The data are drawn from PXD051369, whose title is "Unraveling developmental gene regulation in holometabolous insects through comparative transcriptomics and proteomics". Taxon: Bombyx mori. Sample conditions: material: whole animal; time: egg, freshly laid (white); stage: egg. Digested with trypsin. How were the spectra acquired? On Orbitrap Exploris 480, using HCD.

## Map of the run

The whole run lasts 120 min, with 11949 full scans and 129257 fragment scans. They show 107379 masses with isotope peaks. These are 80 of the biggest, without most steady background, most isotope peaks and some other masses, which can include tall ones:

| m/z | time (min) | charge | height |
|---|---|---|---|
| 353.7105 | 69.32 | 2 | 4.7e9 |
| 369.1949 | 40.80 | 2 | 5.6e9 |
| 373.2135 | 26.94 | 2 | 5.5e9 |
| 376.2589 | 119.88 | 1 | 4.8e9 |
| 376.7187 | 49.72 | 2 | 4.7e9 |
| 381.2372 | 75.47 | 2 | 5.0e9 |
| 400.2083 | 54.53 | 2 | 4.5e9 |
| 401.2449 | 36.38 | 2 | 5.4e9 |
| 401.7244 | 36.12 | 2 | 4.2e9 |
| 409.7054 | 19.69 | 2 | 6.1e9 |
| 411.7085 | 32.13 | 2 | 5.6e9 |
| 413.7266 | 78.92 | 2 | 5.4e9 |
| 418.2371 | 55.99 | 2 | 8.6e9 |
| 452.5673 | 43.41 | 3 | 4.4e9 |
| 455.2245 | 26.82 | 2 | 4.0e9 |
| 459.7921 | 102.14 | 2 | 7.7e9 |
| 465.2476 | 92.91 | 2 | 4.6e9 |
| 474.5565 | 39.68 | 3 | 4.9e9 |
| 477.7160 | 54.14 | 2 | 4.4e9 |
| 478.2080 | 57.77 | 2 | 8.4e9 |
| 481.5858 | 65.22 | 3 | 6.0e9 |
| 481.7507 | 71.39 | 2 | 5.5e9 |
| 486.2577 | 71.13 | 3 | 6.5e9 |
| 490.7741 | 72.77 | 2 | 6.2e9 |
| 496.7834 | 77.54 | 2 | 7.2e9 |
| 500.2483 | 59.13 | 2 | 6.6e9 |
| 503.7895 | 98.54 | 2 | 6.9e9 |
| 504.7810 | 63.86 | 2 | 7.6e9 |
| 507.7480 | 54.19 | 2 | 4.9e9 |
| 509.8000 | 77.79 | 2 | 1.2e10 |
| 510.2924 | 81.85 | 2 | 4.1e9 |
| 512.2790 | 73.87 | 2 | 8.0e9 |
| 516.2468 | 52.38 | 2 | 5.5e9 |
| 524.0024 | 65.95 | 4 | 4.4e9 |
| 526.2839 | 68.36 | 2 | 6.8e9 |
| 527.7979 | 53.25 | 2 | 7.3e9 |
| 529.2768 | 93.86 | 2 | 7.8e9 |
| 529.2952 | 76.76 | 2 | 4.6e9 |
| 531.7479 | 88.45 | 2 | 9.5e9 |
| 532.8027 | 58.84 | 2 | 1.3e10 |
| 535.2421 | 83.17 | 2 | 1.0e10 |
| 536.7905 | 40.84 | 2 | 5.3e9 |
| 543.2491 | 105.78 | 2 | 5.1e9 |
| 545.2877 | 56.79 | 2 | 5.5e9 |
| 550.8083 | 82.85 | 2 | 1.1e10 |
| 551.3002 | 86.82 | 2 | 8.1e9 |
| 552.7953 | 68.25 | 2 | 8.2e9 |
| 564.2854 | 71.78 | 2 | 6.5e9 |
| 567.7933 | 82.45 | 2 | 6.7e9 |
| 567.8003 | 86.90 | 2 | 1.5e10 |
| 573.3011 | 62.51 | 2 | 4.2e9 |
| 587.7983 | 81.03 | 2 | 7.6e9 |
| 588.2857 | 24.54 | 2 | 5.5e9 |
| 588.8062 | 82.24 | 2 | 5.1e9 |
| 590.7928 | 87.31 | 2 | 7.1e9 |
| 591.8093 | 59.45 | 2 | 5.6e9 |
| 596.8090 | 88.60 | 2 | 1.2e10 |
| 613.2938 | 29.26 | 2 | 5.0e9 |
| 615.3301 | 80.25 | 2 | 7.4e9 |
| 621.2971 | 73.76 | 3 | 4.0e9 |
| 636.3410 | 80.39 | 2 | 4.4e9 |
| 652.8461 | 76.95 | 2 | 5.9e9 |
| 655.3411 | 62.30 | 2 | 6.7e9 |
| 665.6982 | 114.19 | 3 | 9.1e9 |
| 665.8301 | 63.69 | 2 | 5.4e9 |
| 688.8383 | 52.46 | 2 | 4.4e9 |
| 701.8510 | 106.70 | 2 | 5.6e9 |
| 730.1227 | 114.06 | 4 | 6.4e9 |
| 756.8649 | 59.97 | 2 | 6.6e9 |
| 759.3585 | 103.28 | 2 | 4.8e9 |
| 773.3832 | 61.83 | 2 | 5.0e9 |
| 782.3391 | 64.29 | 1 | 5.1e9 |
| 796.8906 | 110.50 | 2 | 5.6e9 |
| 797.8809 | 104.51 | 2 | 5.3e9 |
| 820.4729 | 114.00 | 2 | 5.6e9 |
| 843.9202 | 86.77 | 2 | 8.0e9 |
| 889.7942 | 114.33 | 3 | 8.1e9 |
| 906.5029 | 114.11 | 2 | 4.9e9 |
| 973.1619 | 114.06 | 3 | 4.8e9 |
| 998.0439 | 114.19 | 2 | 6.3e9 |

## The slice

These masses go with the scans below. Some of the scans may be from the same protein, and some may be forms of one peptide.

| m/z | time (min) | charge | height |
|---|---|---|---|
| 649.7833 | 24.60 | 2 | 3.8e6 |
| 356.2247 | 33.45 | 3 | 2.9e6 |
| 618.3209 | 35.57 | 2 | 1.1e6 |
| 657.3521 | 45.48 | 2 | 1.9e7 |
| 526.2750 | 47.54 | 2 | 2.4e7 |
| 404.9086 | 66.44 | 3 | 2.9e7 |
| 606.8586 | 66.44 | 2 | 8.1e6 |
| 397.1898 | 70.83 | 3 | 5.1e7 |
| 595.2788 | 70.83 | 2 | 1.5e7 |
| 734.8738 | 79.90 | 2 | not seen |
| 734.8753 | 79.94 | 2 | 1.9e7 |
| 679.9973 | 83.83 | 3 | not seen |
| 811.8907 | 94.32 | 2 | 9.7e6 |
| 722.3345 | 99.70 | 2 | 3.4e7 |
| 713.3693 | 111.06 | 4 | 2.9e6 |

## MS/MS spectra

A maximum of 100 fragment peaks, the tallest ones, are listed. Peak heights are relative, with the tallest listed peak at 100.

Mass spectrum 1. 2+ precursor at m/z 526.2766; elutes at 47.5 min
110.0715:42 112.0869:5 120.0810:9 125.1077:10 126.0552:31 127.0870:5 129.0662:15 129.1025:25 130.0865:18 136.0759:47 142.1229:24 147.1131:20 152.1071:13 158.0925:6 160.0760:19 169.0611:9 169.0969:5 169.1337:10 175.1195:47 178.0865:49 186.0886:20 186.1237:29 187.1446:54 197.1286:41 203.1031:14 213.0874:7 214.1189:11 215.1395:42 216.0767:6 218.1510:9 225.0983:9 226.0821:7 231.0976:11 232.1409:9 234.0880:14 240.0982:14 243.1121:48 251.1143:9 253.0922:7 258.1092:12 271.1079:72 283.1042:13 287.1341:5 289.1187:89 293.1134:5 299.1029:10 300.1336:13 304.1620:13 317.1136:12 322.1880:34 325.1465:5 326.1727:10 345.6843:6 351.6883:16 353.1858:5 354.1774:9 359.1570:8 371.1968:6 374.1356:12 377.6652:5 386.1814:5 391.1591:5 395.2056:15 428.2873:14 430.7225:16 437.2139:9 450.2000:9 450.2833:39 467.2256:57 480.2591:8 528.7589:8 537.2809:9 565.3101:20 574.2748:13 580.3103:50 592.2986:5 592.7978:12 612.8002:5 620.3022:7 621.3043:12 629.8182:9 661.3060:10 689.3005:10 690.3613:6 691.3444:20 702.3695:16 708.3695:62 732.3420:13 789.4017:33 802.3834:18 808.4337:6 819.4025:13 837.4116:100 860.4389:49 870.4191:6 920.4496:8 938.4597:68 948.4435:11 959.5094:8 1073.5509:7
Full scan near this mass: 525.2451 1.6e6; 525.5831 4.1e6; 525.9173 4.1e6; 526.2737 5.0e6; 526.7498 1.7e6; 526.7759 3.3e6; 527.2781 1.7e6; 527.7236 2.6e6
Marked peaks: 175.1195 y1 +R | 304.1620 y2 +E | 467.2256 y3 +Y | 580.3103 y4 +I | 708.3695 y5 +Q | 837.4116 y6 +E | 938.4597 y7 +T | 215.1395 b2 +LT | 158.0925 y1-17 | 287.1341 y2-17 | 450.2000 y3-17 | 690.3613 y5-18 | 691.3444 y5-17 | 345.6843 y5-18^2 | 819.4025 y6-18 | 920.4496 y7-18 | 197.1286 b2-18 | 326.1727 b3-18 | 187.1446 a2 | 359.1570 internal-TEQ | 112.0869 R-17 immonium | 136.0759 Y immonium
Leading candidate: LTEQIYER
Estimated probability: 0.99
Competing matches: none in contention
Source protein: Uncharacterized protein (A0A8R2C9S3)

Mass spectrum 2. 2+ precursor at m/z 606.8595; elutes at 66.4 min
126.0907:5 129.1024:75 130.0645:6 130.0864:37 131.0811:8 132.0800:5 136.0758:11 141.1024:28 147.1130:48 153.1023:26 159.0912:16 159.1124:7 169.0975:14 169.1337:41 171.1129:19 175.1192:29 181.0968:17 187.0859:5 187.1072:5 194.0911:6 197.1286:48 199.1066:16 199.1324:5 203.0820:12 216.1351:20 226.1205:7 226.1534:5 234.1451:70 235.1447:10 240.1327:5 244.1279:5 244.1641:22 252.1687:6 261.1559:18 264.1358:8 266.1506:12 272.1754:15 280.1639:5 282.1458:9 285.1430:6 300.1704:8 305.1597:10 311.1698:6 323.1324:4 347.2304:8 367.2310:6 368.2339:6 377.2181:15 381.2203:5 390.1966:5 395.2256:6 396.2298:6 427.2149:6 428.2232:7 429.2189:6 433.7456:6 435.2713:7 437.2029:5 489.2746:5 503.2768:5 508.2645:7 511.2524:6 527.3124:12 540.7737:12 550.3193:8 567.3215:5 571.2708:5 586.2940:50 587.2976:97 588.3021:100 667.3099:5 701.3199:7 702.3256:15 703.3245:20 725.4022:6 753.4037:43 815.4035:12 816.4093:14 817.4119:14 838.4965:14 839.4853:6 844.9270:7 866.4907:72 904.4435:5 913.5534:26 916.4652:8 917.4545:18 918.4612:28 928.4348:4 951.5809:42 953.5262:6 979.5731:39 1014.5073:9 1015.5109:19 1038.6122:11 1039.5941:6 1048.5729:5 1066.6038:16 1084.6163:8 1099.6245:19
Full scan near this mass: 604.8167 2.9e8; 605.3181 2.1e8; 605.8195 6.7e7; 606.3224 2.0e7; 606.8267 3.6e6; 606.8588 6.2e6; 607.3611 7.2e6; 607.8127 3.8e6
Marked peaks: 147.1130 y1 +K | 234.1451 y2 +S | 347.2304 y3 +I | 913.5534 y8 | 1099.6245 y9 +W | 550.3193 y9^2 | 300.1704 b2 +IW | 527.3124 b4 +AR | 753.4037 b6 +PE | 866.4907 b7 +L | 433.7456 b7^2 | 979.5731 b8 +I | 1066.6038 b9 +S | 129.1024 y1-18 | 130.0864 y1-17 | 216.1351 y2-18 | 272.1754 a2 | 838.4965 a7 | 951.5809 a8 | 1038.6122 a9 | 159.0912 W immonium
Leading candidate: IWARPELISK
Estimated probability: 0.99
Competing matches: none in contention
Source protein: Uncharacterized protein (A0A8R2C9S3)

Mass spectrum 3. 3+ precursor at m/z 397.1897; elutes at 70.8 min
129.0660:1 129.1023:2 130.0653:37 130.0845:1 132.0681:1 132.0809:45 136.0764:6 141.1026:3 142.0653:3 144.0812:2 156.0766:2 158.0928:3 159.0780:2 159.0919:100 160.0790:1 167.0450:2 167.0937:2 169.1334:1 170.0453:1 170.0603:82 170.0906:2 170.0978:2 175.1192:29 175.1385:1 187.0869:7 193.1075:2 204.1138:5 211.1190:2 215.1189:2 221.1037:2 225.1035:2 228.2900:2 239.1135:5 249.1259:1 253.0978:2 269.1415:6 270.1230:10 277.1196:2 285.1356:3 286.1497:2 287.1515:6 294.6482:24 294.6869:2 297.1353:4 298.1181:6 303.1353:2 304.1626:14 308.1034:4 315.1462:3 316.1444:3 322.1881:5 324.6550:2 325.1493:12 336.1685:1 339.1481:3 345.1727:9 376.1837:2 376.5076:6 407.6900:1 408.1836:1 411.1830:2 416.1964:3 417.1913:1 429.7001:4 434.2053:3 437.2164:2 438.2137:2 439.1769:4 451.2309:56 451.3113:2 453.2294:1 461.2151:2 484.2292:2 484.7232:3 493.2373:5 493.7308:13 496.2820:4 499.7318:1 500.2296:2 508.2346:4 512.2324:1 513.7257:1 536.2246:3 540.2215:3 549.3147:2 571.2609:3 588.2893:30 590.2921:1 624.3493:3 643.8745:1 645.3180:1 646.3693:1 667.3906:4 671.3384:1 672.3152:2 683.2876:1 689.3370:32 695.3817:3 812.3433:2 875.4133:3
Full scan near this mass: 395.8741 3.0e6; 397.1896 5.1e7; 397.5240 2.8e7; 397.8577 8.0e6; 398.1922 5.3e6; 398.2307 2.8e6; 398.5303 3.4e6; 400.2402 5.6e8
Marked peaks: 175.1192 y1 +R | 304.1626 y2 +E | 451.2309 y3 +F | 588.2893 y4 +H | 294.6482 y4^2 | 689.3370 y5 +T | 345.1727 y5^2 | 875.4133 y6 +W | 438.2137 y6^2 | 315.1462 b2 +WQ | 158.0928 y1-17 | 286.1497 y2-18 | 434.2053 y3-17 | 571.2609 y4-17 | 672.3152 y5-17 | 336.1685 y5-18^2 | 429.7001 y6-17^2 | 493.2373 y7-18^2 | 493.7308 y7-17^2 | 297.1353 b2-18 | 298.1181 b2-17 | 287.1515 a2 | 211.1190 internal-TH-28 | 221.1037 internal-TH-18 | 239.1135 internal-TH | 249.1259 internal-FE-28 | 277.1196 internal-FE | 285.1356 internal-HF | 416.1964 internal-QWT | 159.0919 W immonium
Leading candidate: WQWTHFER
Estimated probability: 0.99
Competing matches: none in contention
Source protein: Uncharacterized protein (A0A8R2C9S3)

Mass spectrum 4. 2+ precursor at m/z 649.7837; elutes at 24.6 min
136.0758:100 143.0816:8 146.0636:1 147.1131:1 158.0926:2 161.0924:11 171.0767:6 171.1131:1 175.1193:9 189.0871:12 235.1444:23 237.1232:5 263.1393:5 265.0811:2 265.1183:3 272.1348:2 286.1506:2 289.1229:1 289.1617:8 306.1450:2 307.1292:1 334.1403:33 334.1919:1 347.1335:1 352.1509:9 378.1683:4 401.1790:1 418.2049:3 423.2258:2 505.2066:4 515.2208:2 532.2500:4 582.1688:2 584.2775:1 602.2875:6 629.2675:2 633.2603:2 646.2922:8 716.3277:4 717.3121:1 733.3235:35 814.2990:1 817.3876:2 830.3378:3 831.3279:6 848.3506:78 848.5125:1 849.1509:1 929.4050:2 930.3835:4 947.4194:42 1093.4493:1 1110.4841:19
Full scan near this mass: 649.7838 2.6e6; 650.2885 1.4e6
Marked peaks: 175.1193 y1 +R | 289.1617 y2 +N | 418.2049 y3 +E | 532.2500 y4 +N | 646.2922 y5 +N | 733.3235 y6 +S | 848.3506 y7 +D | 947.4194 y8 +V | 1110.4841 y9 +Y | 189.0871 b2 +ST | 352.1509 b3 +Y | 158.0926 y1-17 | 272.1348 y2-17 | 401.1790 y3-17 | 515.2208 y4-17 | 629.2675 y5-17 | 830.3378 y7-18 | 831.3279 y7-17 | 929.4050 y8-18 | 1093.4493 y9-17 | 171.0767 b2-18 | 334.1403 b3-18 | 161.0924 a2 | 235.1444 internal-YV-28 | 237.1232 internal-TY-28 | 263.1393 internal-YV | 265.1183 internal-TY | 378.1683 internal-YVD | 136.0758 Y immonium
Leading candidate: STYVDSNNENR
Estimated probability: 0.99
Competing matches: none in contention
Source protein: Uncharacterized protein (A0A8R2C9S3)

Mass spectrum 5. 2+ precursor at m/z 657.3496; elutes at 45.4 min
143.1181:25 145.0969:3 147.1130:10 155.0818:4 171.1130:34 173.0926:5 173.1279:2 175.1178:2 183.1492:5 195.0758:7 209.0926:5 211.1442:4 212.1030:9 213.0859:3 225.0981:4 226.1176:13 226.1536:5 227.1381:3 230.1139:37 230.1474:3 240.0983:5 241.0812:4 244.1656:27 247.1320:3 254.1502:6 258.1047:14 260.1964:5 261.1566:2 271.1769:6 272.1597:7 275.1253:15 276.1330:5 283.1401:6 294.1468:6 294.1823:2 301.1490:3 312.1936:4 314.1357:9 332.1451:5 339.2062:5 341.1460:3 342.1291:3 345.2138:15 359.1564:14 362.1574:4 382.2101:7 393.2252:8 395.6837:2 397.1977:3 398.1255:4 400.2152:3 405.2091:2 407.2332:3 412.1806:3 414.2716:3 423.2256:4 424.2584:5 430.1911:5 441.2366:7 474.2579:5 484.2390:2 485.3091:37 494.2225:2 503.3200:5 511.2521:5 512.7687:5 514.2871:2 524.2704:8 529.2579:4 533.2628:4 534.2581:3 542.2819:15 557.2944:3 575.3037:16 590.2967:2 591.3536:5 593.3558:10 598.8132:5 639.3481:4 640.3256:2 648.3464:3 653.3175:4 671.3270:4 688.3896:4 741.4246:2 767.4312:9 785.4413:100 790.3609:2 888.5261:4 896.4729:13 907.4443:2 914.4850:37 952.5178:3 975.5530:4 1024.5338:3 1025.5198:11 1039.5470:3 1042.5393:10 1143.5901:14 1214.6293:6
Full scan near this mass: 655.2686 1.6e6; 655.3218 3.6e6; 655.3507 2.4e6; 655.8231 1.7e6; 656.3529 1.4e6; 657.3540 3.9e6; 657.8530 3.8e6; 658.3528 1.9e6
Marked peaks: 147.1130 y1 +K | 244.1656 y2 +P | 345.2138 y3 +T | 474.2579 y4 +E | 575.3037 y5 +T | 688.3896 y6 +I | 785.4413 y7 +P | 393.2252 y7^2 | 914.4850 y8 +E | 1042.5393 y9 +Q | 1143.5901 y10 +T | 1214.6293 y11 +A | 171.1130 b2 +VA | 272.1597 b3 +T | 400.2152 b4 +Q | 529.2579 b5 +E | 226.1536 y2-18 | 227.1381 y2-17 | 557.2944 y5-18 | 767.4312 y7-18 | 896.4729 y8-18 | 1024.5338 y9-18 | 1025.5198 y9-17 | 512.7687 y9-18^2 | 598.8132 y11-18^2 | 254.1502 b3-18 | 382.2101 b4-18 | 511.2521 b5-18 | 143.1181 a2 | 648.3464 precursor-18^2 | 145.0969 internal-AT-28 | 155.0818 internal-AT-18 | 173.0926 internal-AT | 183.1492 internal-PI-28 | 211.1442 internal-PI | 212.1030 internal-TQ-18 | 230.1139 internal-TQ | 283.1401 internal-ATQ-18 | 294.1823 internal-PIT-18 | 301.1490 internal-ATQ | 312.1936 internal-PIT | 314.1357 internal-TET-18 | 332.1451 internal-TET | 341.1460 internal-TQE-18 | 359.1564 internal-TQE | 430.1911 internal-ATQE | 441.2366 internal-EPIT | 542.2819 internal-PITET
Leading candidate: VATQEPITETPK
Estimated probability: 0.99
Competing matches: none in contention
Source protein: Uncharacterized protein (A0A8R2C9S3)

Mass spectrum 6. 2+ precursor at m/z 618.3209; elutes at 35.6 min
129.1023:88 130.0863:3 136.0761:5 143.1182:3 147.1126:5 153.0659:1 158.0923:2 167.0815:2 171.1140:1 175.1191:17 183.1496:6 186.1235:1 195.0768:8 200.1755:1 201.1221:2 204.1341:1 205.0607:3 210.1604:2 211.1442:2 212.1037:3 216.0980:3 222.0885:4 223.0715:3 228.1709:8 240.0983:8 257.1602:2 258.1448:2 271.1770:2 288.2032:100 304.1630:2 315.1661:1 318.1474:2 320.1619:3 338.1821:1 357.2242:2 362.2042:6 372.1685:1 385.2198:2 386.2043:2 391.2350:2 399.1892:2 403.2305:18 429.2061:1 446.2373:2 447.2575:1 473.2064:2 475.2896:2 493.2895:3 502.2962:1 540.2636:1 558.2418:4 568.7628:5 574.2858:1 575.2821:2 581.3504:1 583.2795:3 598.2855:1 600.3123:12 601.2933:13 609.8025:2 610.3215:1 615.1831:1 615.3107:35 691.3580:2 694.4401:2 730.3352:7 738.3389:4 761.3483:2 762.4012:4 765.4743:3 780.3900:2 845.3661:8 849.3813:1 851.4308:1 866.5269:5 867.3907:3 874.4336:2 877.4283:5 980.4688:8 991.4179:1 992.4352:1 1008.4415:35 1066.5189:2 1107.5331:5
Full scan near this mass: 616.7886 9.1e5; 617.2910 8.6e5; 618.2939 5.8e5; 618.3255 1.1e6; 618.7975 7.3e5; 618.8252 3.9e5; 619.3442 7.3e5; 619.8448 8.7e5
Marked peaks: 147.1126 y1 +K | 362.2042 y3 +SQ | 475.2896 y4 +I | 691.3580 y6 +SE | 762.4012 y7 +A | 877.4283 y8 +D | 1107.5331 y10 +VM | 228.1709 b2 +KV | 761.3483 b7 | 874.4336 b8 +I | 129.1023 y1-18 | 130.0863 y1-17 | 257.1602 y2-18 | 258.1448 y2-17 | 210.1604 b2-18 | 211.1442 b2-17 | 372.1685 b7-18^2 | 429.2061 b8-17^2 | 200.1755 a2 | 609.8025 precursor-17^2
Leading candidate: KVMDASEISQK
Estimated probability: 0.90
Competing matches: none in contention
Source protein: Uncharacterized protein (A0A8R2C9S3)
Another precursor seems to contribute: VKYDDPDVER (2+), giving 175.1191 y1 | 304.1630 y2 | 391.2350 b3 | 403.2305 y3 | 615.3107 y5 | 730.3352 y6 | 845.3661 y7

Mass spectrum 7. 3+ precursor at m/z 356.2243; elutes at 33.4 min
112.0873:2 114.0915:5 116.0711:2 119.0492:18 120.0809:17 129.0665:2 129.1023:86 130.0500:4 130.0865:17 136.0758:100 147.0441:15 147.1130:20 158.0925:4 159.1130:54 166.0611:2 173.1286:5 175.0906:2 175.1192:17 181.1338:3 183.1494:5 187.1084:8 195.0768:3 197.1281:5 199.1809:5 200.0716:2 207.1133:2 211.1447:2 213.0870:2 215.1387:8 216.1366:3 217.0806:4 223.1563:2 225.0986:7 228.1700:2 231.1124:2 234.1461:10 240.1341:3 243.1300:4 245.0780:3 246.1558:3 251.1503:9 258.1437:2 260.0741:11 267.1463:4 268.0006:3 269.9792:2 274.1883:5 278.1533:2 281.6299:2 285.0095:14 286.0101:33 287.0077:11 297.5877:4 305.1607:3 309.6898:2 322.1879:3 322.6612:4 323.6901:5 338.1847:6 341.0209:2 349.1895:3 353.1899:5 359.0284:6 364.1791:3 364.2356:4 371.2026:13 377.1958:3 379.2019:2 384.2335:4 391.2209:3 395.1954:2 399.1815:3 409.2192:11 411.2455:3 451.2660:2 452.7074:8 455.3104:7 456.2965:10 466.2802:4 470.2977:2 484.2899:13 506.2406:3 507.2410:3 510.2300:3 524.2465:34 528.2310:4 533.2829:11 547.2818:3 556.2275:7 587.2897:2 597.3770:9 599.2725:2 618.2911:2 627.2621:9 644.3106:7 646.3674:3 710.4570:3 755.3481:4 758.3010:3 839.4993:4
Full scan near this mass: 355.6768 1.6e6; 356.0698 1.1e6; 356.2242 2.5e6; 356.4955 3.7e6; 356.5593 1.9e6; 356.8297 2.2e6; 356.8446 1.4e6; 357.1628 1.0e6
Marked peaks: 147.1130 y1 +K | 234.1461 y2 +S | 371.2026 y3 +H | 484.2899 y4 +L | 597.3770 y5 +I | 710.4570 y6 +I | 839.4993 y7 +E | 228.1700 b2 +VK | 470.2977 b4 +EI | 129.1023 y1-18 | 130.0865 y1-17 | 216.1366 y2-18 | 353.1899 y3-18 | 466.2802 y4-18 | 411.2455 y7-18^2 | 211.1447 b2-17
Leading candidate: VKEIILHSK
Estimated probability: 0.90
Competing matches: none in contention
Source protein: Uncharacterized protein (A0A8R2C9S3)

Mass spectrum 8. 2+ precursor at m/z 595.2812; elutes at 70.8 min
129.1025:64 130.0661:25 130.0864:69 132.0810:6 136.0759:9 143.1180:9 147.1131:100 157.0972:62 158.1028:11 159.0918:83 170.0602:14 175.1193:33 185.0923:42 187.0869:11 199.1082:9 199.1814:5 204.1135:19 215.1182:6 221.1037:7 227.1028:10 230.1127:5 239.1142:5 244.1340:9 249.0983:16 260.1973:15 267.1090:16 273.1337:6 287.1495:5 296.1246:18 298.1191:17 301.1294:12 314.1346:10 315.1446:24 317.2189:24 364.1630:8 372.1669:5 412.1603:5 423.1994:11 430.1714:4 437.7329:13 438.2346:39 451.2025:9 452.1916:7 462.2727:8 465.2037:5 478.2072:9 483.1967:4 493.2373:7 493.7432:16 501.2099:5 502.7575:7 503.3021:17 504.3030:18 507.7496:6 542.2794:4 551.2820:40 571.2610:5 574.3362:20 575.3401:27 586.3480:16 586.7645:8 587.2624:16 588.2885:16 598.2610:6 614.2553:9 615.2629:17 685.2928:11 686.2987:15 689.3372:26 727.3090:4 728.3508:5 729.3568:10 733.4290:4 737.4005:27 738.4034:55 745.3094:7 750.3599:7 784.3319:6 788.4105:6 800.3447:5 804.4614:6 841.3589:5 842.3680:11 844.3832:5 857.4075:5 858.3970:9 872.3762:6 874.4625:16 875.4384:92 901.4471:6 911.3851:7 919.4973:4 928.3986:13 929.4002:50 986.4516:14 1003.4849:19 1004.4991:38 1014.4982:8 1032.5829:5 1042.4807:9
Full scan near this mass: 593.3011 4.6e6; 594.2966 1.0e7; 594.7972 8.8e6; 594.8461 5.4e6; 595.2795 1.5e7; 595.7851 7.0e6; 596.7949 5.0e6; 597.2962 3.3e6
The same neutral mass as scan 3, in a different charge state and at about the same time. The peaks in common include that scan's b2, y1, y4 and y5.
Marked peaks: 175.1193 y1 +R | 588.2885 y4 +HFE | 689.3372 y5 +T | 1003.4849 y7 +QW | 315.1446 b2 +WQ | 571.2610 y4-17 | 857.4075 y6-18 | 858.3970 y6-17 | 986.4516 y7-17 | 493.2373 y7-18^2 | 298.1191 b2-17 | 287.1495 a2 | 586.7645 precursor-17^2 | 159.0918 W immonium
Leading candidate: WQWTHFER
Estimated probability: 0.98
Competing matches: none in contention
Source protein: Uncharacterized protein (A0A8R2C9S3)

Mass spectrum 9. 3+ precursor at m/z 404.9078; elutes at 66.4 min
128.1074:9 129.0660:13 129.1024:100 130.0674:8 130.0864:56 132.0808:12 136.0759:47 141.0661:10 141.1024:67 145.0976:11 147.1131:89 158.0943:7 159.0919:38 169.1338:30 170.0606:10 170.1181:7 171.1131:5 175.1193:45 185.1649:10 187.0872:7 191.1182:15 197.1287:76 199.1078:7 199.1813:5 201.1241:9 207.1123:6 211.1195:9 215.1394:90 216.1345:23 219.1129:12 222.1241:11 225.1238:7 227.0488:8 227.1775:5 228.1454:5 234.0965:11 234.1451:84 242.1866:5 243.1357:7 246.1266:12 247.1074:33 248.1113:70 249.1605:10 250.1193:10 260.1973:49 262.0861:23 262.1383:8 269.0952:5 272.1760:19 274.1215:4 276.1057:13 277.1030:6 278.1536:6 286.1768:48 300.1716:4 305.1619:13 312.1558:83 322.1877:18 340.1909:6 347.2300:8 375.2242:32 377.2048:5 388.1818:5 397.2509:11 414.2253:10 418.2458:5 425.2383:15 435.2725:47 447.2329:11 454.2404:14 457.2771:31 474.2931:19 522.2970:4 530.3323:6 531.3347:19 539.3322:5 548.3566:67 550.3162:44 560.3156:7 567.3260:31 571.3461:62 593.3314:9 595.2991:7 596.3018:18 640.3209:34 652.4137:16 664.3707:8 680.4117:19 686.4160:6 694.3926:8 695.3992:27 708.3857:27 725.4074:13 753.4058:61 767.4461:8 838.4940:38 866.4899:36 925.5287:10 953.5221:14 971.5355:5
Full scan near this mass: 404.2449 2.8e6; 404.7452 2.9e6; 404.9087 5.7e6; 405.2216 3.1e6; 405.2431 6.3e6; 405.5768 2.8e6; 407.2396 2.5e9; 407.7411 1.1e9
The same neutral mass as scan 2, at another charge and at about the same time. Recurring here: that scan's b2, b6, b7, y1, y2, y3 and y9^2.
Marked peaks: 147.1131 y1 +K | 234.1451 y2 +S | 347.2300 y3 +I | 686.4160 y6 +PEL | 457.2771 y8^2 +AR | 550.3162 y9^2 +W | 300.1716 b2 +IW | 753.4058 b6 | 377.2048 b6^2 | 866.4899 b7 +L | 129.1024 y1-18 | 130.0864 y1-17 | 216.1345 y2-18 | 571.3461 y5-18 | 286.1768 y5-18^2 | 425.2383 b7-17^2 | 272.1760 a2 | 725.4074 a6 | 838.4940 a7 | 414.2253 internal-WAR | 454.2404 internal-ARPE | 159.0919 W immonium
Leading candidate: IWARPELISK
Estimated probability: 0.99
Competing matches: none in contention
Source protein: Uncharacterized protein (A0A8R2C9S3)

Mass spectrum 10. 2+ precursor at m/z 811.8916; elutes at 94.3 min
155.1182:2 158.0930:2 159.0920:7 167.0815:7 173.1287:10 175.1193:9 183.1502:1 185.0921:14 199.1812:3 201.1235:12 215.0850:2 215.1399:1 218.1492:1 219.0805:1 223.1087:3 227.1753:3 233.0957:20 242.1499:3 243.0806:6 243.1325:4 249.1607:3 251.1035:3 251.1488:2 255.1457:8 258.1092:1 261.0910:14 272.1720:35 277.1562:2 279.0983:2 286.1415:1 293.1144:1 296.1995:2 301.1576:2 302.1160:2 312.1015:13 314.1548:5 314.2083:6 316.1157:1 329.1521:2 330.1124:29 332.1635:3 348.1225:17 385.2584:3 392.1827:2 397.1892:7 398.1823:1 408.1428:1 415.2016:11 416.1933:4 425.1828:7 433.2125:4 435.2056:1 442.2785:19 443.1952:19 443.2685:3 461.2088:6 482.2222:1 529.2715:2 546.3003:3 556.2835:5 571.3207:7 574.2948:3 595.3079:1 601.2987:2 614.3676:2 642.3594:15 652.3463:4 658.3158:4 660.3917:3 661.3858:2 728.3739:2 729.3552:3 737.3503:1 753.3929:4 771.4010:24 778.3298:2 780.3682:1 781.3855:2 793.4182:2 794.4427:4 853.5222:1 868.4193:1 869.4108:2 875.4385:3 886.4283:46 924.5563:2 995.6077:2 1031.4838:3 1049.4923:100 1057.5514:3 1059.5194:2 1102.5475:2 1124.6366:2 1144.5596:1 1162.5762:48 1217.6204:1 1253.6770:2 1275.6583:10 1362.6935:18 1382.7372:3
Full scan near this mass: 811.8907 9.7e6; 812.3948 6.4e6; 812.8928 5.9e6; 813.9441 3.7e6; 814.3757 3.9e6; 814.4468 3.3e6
Marked peaks: 175.1193 y1 +R | 272.1720 y2 +P | 385.2584 y3 +I | 442.2785 y4 +G | 571.3207 y5 +E | 642.3594 y6 +A | 771.4010 y7 +E | 886.4283 y8 +D | 1049.4923 y9 +Y | 1162.5762 y10 +L | 1275.6583 y11 +L | 1362.6935 y12 +S | 261.0910 b2 +EM | 348.1225 b3 +S | 461.2088 b4 +L | 574.2948 b5 +L | 737.3503 b6 +Y | 158.0930 y1-17 | 255.1457 y2-17 | 753.3929 y7-18 | 868.4193 y8-18 | 435.2056 y8-17^2 | 1031.4838 y9-18 | 1144.5596 y10-18 | 243.0806 b2-18 | 330.1124 b3-18 | 443.1952 b4-18 | 556.2835 b5-18 | 233.0957 a2 | 433.2125 a4 | 546.3003 a5 | 173.1287 internal-SL-28 | 199.1812 internal-LL-28 | 201.1235 internal-SL | 219.0805 internal-MS | 227.1753 internal-LL | 249.1607 internal-LY-28 | 251.1035 internal-YD-28 | 258.1092 internal-AEG | 277.1562 internal-LY | 279.0983 internal-YD | 296.1995 internal-SLL-18 | 314.1548 internal-MSL-18 | 314.2083 internal-SLL | 316.1157 internal-DEA | 332.1635 internal-MSL | 392.1827 internal-LYD | 408.1428 internal-YDE
Leading candidate: EMSLLYDEAEGIPR
Estimated probability: 0.99
Competing matches: none in contention
Source protein: Uncharacterized protein (A0A8R2C9S3)

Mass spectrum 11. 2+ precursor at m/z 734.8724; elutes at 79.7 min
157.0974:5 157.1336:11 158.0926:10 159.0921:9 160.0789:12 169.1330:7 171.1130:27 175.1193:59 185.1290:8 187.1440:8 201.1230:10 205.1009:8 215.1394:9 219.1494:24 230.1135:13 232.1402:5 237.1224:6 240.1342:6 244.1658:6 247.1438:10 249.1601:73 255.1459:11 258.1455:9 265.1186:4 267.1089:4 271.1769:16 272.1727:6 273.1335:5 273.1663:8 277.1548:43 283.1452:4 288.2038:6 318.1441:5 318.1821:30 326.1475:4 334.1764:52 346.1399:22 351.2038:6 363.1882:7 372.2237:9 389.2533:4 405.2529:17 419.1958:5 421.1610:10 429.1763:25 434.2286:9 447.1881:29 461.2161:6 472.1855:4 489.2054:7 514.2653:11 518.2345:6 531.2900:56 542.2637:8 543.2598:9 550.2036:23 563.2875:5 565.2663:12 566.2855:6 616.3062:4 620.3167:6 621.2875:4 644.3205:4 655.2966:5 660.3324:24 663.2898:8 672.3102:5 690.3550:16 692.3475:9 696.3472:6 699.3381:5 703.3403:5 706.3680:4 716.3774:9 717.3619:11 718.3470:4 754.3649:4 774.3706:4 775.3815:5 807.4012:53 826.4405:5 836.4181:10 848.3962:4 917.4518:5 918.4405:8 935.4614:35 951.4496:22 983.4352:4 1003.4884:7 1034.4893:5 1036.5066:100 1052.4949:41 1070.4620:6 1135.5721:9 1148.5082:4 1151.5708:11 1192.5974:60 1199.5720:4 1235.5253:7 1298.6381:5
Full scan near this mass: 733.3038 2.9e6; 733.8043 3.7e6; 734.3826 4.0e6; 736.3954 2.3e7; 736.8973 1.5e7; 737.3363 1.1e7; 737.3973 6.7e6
Marked peaks: 175.1193 y1 +R | 531.2900 y5 | 660.3324 y6 +E | 807.4012 y7 +F | 935.4614 y8 +Q | 1036.5066 y9 +T | 1135.5721 y10 +V | 1192.5974 y11 +G | 277.1548 b2 +YL | 334.1764 b3 +G | 158.0926 y1-17 | 514.2653 y5-17 | 917.4518 y8-18 | 918.4405 y8-17 | 249.1601 a2 | 157.0974 internal-GV | 171.1130 internal-LG | 201.1230 internal-VT | 230.1135 internal-TQ | 240.1342 internal-GVT-18 | 258.1455 internal-GVT
Leading candidate: YLGVTQFEPTSAR
Estimated probability: 0.99
Competing matches: none in contention
Source protein: Uncharacterized protein (A0A8R2C9S3)

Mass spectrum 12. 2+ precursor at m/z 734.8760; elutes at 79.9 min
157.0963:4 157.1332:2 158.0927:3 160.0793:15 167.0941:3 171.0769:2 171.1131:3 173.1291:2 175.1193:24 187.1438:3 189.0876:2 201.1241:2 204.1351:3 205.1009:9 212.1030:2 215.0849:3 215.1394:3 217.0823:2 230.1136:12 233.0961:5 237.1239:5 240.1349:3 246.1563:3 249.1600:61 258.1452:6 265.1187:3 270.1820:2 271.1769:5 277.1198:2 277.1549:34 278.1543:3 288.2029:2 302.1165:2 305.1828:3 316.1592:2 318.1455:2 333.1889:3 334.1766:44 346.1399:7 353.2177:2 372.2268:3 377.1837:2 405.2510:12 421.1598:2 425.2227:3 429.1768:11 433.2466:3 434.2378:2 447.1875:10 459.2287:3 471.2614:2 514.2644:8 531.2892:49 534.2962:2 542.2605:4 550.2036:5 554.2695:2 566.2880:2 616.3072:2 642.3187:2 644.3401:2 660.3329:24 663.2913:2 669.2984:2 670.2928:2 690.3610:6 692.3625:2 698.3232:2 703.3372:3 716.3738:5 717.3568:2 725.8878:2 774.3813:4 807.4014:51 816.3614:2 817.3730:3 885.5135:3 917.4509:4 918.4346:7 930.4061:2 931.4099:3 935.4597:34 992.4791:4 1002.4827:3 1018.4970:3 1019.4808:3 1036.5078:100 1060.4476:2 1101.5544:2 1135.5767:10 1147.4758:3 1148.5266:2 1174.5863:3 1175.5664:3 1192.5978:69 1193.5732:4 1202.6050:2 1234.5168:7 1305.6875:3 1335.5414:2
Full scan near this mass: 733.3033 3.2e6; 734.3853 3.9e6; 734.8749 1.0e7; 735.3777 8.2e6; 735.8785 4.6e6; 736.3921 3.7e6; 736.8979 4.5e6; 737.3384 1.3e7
Same precursor as scan 11 and at about the same time. Recurring here: scan 11's y1, y5, y6, y7, y8, y9, y10 and y11.
Marked peaks: 175.1193 y1 +R | 246.1563 y2 +A | 333.1889 y3 +S | 434.2378 y4 +T | 531.2892 y5 +P | 660.3329 y6 +E | 807.4014 y7 +F | 935.4597 y8 +Q | 1036.5078 y9 +T | 1135.5767 y10 +V | 1192.5978 y11 +G | 1305.6875 y12 +L | 277.1549 b2 +YL | 334.1766 b3 +G | 433.2466 b4 +V | 534.2962 b5 +T | 158.0927 y1-17 | 316.1592 y3-17 | 514.2644 y5-17 | 642.3187 y6-18 | 917.4509 y8-18 | 918.4346 y8-17 | 459.2287 y8-18^2 | 1019.4808 y9-17 | 1174.5863 y11-18 | 1175.5664 y11-17 | 644.3401 b6-18 | 1018.4970 b9-17 | 249.1600 a2 | 405.2510 a4 | 157.0963 internal-GV | 171.0769 internal-TS-18 | 171.1131 internal-LG | 173.1291 internal-VT-28 | 189.0876 internal-TS | 201.1241 internal-VT | 212.1030 internal-TQ-18 | 230.1136 internal-TQ | 240.1349 internal-GVT-18 | 258.1452 internal-GVT | 270.1820 internal-LGV | 277.1198 internal-FE | 377.1837 internal-TQF
Leading candidate: YLGVTQFEPTSAR
Estimated probability: 0.99
Competing matches: none in contention
Source protein: Uncharacterized protein (A0A8R2C9S3)
Another precursor seems to contribute: MTSSENFDEFMK (2+), giving 233.0961 b2 | 278.1543 y2 | 425.2227 y3 | 554.2695 y4 | 816.3614 y6 | 930.4061 y7

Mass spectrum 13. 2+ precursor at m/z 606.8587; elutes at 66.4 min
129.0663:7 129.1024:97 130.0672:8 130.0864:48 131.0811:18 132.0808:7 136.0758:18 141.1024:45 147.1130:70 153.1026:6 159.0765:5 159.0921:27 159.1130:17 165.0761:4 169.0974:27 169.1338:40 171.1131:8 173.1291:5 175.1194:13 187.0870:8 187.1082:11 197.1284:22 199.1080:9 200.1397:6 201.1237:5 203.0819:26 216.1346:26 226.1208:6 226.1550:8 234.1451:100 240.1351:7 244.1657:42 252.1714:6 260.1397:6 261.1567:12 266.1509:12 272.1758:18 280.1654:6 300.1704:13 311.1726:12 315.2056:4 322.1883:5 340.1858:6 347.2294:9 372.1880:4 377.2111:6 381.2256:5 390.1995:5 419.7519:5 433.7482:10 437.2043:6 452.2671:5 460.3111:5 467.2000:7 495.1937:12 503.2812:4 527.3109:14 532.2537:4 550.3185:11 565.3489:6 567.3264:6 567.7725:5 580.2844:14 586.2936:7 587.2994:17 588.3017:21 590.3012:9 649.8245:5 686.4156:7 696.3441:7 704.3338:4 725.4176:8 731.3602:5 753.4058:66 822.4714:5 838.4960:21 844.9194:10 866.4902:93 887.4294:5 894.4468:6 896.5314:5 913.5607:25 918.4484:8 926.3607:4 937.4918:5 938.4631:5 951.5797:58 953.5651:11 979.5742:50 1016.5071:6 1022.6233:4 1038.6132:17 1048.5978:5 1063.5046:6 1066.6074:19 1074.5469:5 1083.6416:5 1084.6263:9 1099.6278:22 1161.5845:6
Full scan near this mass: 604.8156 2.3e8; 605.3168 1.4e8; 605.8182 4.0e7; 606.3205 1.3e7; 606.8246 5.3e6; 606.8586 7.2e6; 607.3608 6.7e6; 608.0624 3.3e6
The same neutral mass as scan 9, at another charge and at about the same time. Shared peaks include that scan's b2, b6, b7, y1, y2, y3, y6 and y9^2.
Marked peaks: 147.1130 y1 +K | 234.1451 y2 +S | 347.2294 y3 +I | 460.3111 y4 +L | 686.4156 y6 +PE | 1099.6278 y9 +WAR | 550.3185 y9^2 | 300.1704 b2 +IW | 527.3109 b4 +AR | 753.4058 b6 +PE | 866.4902 b7 +L | 433.7482 b7^2 | 979.5742 b8 +I | 1066.6074 b9 +S | 129.1024 y1-18 | 130.0864 y1-17 | 216.1346 y2-18 | 1048.5978 b9-18 | 272.1758 a2 | 838.4960 a7 | 951.5797 a8 | 1038.6132 a9 | 173.1291 internal-IS-28 | 201.1237 internal-IS | 340.1858 internal-PEL | 159.0921 W immonium
Leading candidate: IWARPELISK
Estimated probability: 0.99
Competing matches: none in contention
Source protein: Uncharacterized protein (A0A8R2C9S3)

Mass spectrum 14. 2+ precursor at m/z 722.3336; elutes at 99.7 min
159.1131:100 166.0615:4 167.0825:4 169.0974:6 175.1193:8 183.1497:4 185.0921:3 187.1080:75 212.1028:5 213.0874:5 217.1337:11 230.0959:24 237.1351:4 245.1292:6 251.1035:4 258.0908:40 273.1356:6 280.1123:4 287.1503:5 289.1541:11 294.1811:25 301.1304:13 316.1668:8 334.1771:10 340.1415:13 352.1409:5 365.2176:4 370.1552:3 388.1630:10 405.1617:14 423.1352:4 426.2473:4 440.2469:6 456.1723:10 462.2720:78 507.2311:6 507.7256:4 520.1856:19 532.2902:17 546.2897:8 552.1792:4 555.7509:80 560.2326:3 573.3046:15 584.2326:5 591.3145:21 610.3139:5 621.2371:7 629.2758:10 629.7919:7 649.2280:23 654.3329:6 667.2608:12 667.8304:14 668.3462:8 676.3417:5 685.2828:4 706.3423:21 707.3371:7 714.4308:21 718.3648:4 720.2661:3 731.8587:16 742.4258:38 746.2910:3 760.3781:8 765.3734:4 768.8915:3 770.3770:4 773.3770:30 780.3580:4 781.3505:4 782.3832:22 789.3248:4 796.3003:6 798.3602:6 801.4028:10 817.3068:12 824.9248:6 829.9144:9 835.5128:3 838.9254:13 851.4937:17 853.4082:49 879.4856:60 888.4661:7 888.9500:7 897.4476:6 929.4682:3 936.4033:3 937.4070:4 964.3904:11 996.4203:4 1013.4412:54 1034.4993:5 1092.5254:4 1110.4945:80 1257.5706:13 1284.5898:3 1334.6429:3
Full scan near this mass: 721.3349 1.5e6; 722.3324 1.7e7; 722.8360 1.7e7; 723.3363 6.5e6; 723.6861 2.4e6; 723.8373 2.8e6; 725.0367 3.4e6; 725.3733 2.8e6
Marked peaks: 294.1811 y2 +FK | 365.2176 y3 +A | 462.2720 y4 +P | 591.3145 y5 +E | 706.3423 y6 +D | 853.4082 y7 +F | 1013.4412 y8 +C[Carbamidomethyl] | 1110.4945 y9 +P | 555.7509 y9^2 | 1257.5706 y10 +F | 187.1080 b2 +SV | 334.1771 b3 +F | 573.3046 y5-18 | 996.4203 y8-17 | 169.0974 b2-18 | 316.1668 b3-18 | 964.3904 b8-18 | 159.1131 a2 | 217.1337 internal-FP-28 | 230.0959 internal-PC[Carbamidomethyl]-28 | 245.1292 internal-FP | 258.0908 internal-PC[Carbamidomethyl] | 405.1617 internal-FPC[Carbamidomethyl] | 423.1352 internal-C[Carbamidomethyl]FD | 520.1856 internal-PC[Carbamidomethyl]FD | 552.1792 internal-C[Carbamidomethyl]FDE | 649.2280 internal-PC[Carbamidomethyl]FDE
Leading candidate: SVFPC[Carbamidomethyl]FDEPAFK
Estimated probability: 0.99
Competing matches: none in contention
Source protein: Uncharacterized protein (A0A8R2C9S3)

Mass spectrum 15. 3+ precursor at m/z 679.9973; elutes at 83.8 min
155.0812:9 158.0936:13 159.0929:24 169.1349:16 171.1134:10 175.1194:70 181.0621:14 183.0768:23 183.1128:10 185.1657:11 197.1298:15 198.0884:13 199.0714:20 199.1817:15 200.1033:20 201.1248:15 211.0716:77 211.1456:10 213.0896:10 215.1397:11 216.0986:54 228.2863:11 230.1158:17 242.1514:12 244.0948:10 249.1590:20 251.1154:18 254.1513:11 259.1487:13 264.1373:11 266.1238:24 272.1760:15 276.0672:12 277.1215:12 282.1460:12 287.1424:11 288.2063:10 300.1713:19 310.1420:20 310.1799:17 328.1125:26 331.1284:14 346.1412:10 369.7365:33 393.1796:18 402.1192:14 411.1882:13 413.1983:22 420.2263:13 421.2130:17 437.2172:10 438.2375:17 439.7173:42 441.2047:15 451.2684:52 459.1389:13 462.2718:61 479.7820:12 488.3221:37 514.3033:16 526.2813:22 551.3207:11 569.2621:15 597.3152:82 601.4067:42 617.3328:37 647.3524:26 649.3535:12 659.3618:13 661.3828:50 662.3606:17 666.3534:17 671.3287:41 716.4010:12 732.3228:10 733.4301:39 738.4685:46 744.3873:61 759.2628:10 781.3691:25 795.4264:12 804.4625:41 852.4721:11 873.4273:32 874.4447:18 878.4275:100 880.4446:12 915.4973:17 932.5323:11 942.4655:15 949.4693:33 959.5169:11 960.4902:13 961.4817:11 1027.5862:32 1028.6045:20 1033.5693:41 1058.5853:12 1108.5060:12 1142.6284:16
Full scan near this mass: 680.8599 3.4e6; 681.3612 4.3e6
Marked peaks: 310.1799 y2 +YK | 438.2375 y3 +Q | 551.3207 y4 +I | 666.3534 y5 +D | 781.3691 y6 +D | 878.4275 y7 +P | 439.7173 y7^2 | 949.4693 y8 +A | 266.1238 b2 +HQ | 413.1983 b3 +F | 526.2813 b4 +L | 597.3152 b5 +A | 744.3873 b6 +F | 873.4273 b7 +E | 437.2172 b7^2 | 420.2263 y3-18 | 421.2130 y3-17 | 942.4655 b8-18 | 328.1125 internal-PDD | 569.2621 internal-PDDIQ | 732.3228 internal-PDDIQY
Leading candidate: HQFLAFESQAPDDIQYK isolated at M+1
Estimated probability: 0.99
Competing matches: none in contention
Source protein: Uncharacterized protein (A0A8R2C9S3)

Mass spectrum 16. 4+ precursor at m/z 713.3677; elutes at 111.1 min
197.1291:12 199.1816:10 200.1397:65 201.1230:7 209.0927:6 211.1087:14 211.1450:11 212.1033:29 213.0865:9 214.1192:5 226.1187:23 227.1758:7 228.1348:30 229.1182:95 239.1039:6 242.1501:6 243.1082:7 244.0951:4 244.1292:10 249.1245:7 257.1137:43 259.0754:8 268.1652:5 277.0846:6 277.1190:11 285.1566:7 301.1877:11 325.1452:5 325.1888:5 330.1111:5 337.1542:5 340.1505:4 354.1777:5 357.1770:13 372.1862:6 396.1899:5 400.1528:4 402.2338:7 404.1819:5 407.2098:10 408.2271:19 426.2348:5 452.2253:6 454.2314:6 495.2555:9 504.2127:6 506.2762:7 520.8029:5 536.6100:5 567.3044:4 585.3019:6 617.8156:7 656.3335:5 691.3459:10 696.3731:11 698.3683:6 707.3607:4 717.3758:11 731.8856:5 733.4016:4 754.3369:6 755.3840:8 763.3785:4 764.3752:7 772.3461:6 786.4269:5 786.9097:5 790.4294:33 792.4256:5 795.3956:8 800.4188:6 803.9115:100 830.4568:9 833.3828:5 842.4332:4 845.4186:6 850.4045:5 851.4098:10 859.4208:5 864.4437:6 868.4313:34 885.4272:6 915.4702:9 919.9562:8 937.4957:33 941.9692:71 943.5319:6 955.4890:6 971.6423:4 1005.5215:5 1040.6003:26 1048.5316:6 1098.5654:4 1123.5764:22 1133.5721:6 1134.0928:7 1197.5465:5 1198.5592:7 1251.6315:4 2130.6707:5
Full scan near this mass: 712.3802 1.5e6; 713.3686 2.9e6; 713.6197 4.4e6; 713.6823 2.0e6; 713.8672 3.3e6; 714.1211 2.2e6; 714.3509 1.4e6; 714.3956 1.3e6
Marked peaks: 407.2098 y3 +TMR | 506.2762 y4 +V | 733.4016 y6 +NL | 790.4294 y7 +G | 937.4957 y8 +F | 1123.5764 y9 +W | 1251.6315 y10 +Q | 786.9097 y13^2 +LAH | 919.9562 y15^2 +HE | 955.4890 y16^2 +A | 1048.5316 y18^2 +SV | 1133.5721 y20^2 +AV | 244.1292 b2 +DK | 372.1862 b3 +Q | 585.3019 b5 +NV | 656.3335 b6 +A | 842.4332 b8 +VS | 696.3731 b13^2 | 731.8856 b14^2 +A | 800.4188 b15^2 +H | 864.4437 b16^2 +Q | 617.8156 y10-17^2 | 226.1187 b2-18 | 354.1777 b3-18
Leading candidate: DKQNVAVSVAHELAHQWFGNLVTMR
Estimated probability: 0.99
Competing matches: none in contention
Source protein: Uncharacterized protein (A0A8R2C9S3)

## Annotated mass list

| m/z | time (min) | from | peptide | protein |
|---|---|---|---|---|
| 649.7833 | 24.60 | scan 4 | STYVDSNNENR | Uncharacterized protein (A0A8R2C9S3) |
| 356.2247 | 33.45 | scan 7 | VKEIILHSK | Uncharacterized protein (A0A8R2C9S3) |
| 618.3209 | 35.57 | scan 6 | KVMDASEISQK | Uncharacterized protein (A0A8R2C9S3) |
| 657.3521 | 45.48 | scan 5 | VATQEPITETPK | Uncharacterized protein (A0A8R2C9S3) |
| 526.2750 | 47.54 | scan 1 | LTEQIYER | Uncharacterized protein (A0A8R2C9S3) |
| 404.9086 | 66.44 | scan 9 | IWARPELISK | Uncharacterized protein (A0A8R2C9S3) |
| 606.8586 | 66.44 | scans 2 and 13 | IWARPELISK | Uncharacterized protein (A0A8R2C9S3) |
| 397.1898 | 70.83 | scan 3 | WQWTHFER | Uncharacterized protein (A0A8R2C9S3) |
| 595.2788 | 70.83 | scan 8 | WQWTHFER | Uncharacterized protein (A0A8R2C9S3) |
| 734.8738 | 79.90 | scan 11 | YLGVTQFEPTSAR | Uncharacterized protein (A0A8R2C9S3) |
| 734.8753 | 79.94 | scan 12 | YLGVTQFEPTSAR | Uncharacterized protein (A0A8R2C9S3) |
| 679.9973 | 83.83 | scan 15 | HQFLAFESQAPDDIQYK isolated at M+1 | Uncharacterized protein (A0A8R2C9S3) |
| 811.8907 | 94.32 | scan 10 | EMSLLYDEAEGIPR | Uncharacterized protein (A0A8R2C9S3) |
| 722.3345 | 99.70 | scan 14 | SVFPC[Carbamidomethyl]FDEPAFK | Uncharacterized protein (A0A8R2C9S3) |
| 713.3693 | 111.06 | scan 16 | DKQNVAVSVAHELAHQWFGNLVTMR | Uncharacterized protein (A0A8R2C9S3) |

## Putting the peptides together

- Scans 1, 2, 3, 4, 5, 6, 7, 8, 9, 10, 11, 12, 13, 14, 15 and 16: 12 peptides of Uncharacterized protein (A0A8R2C9S3). These scans cover residues 8-24, 125-133, 142-149, 285-320, 341-360, 395-404, 455-493 and 548-558 of its 1095 residues.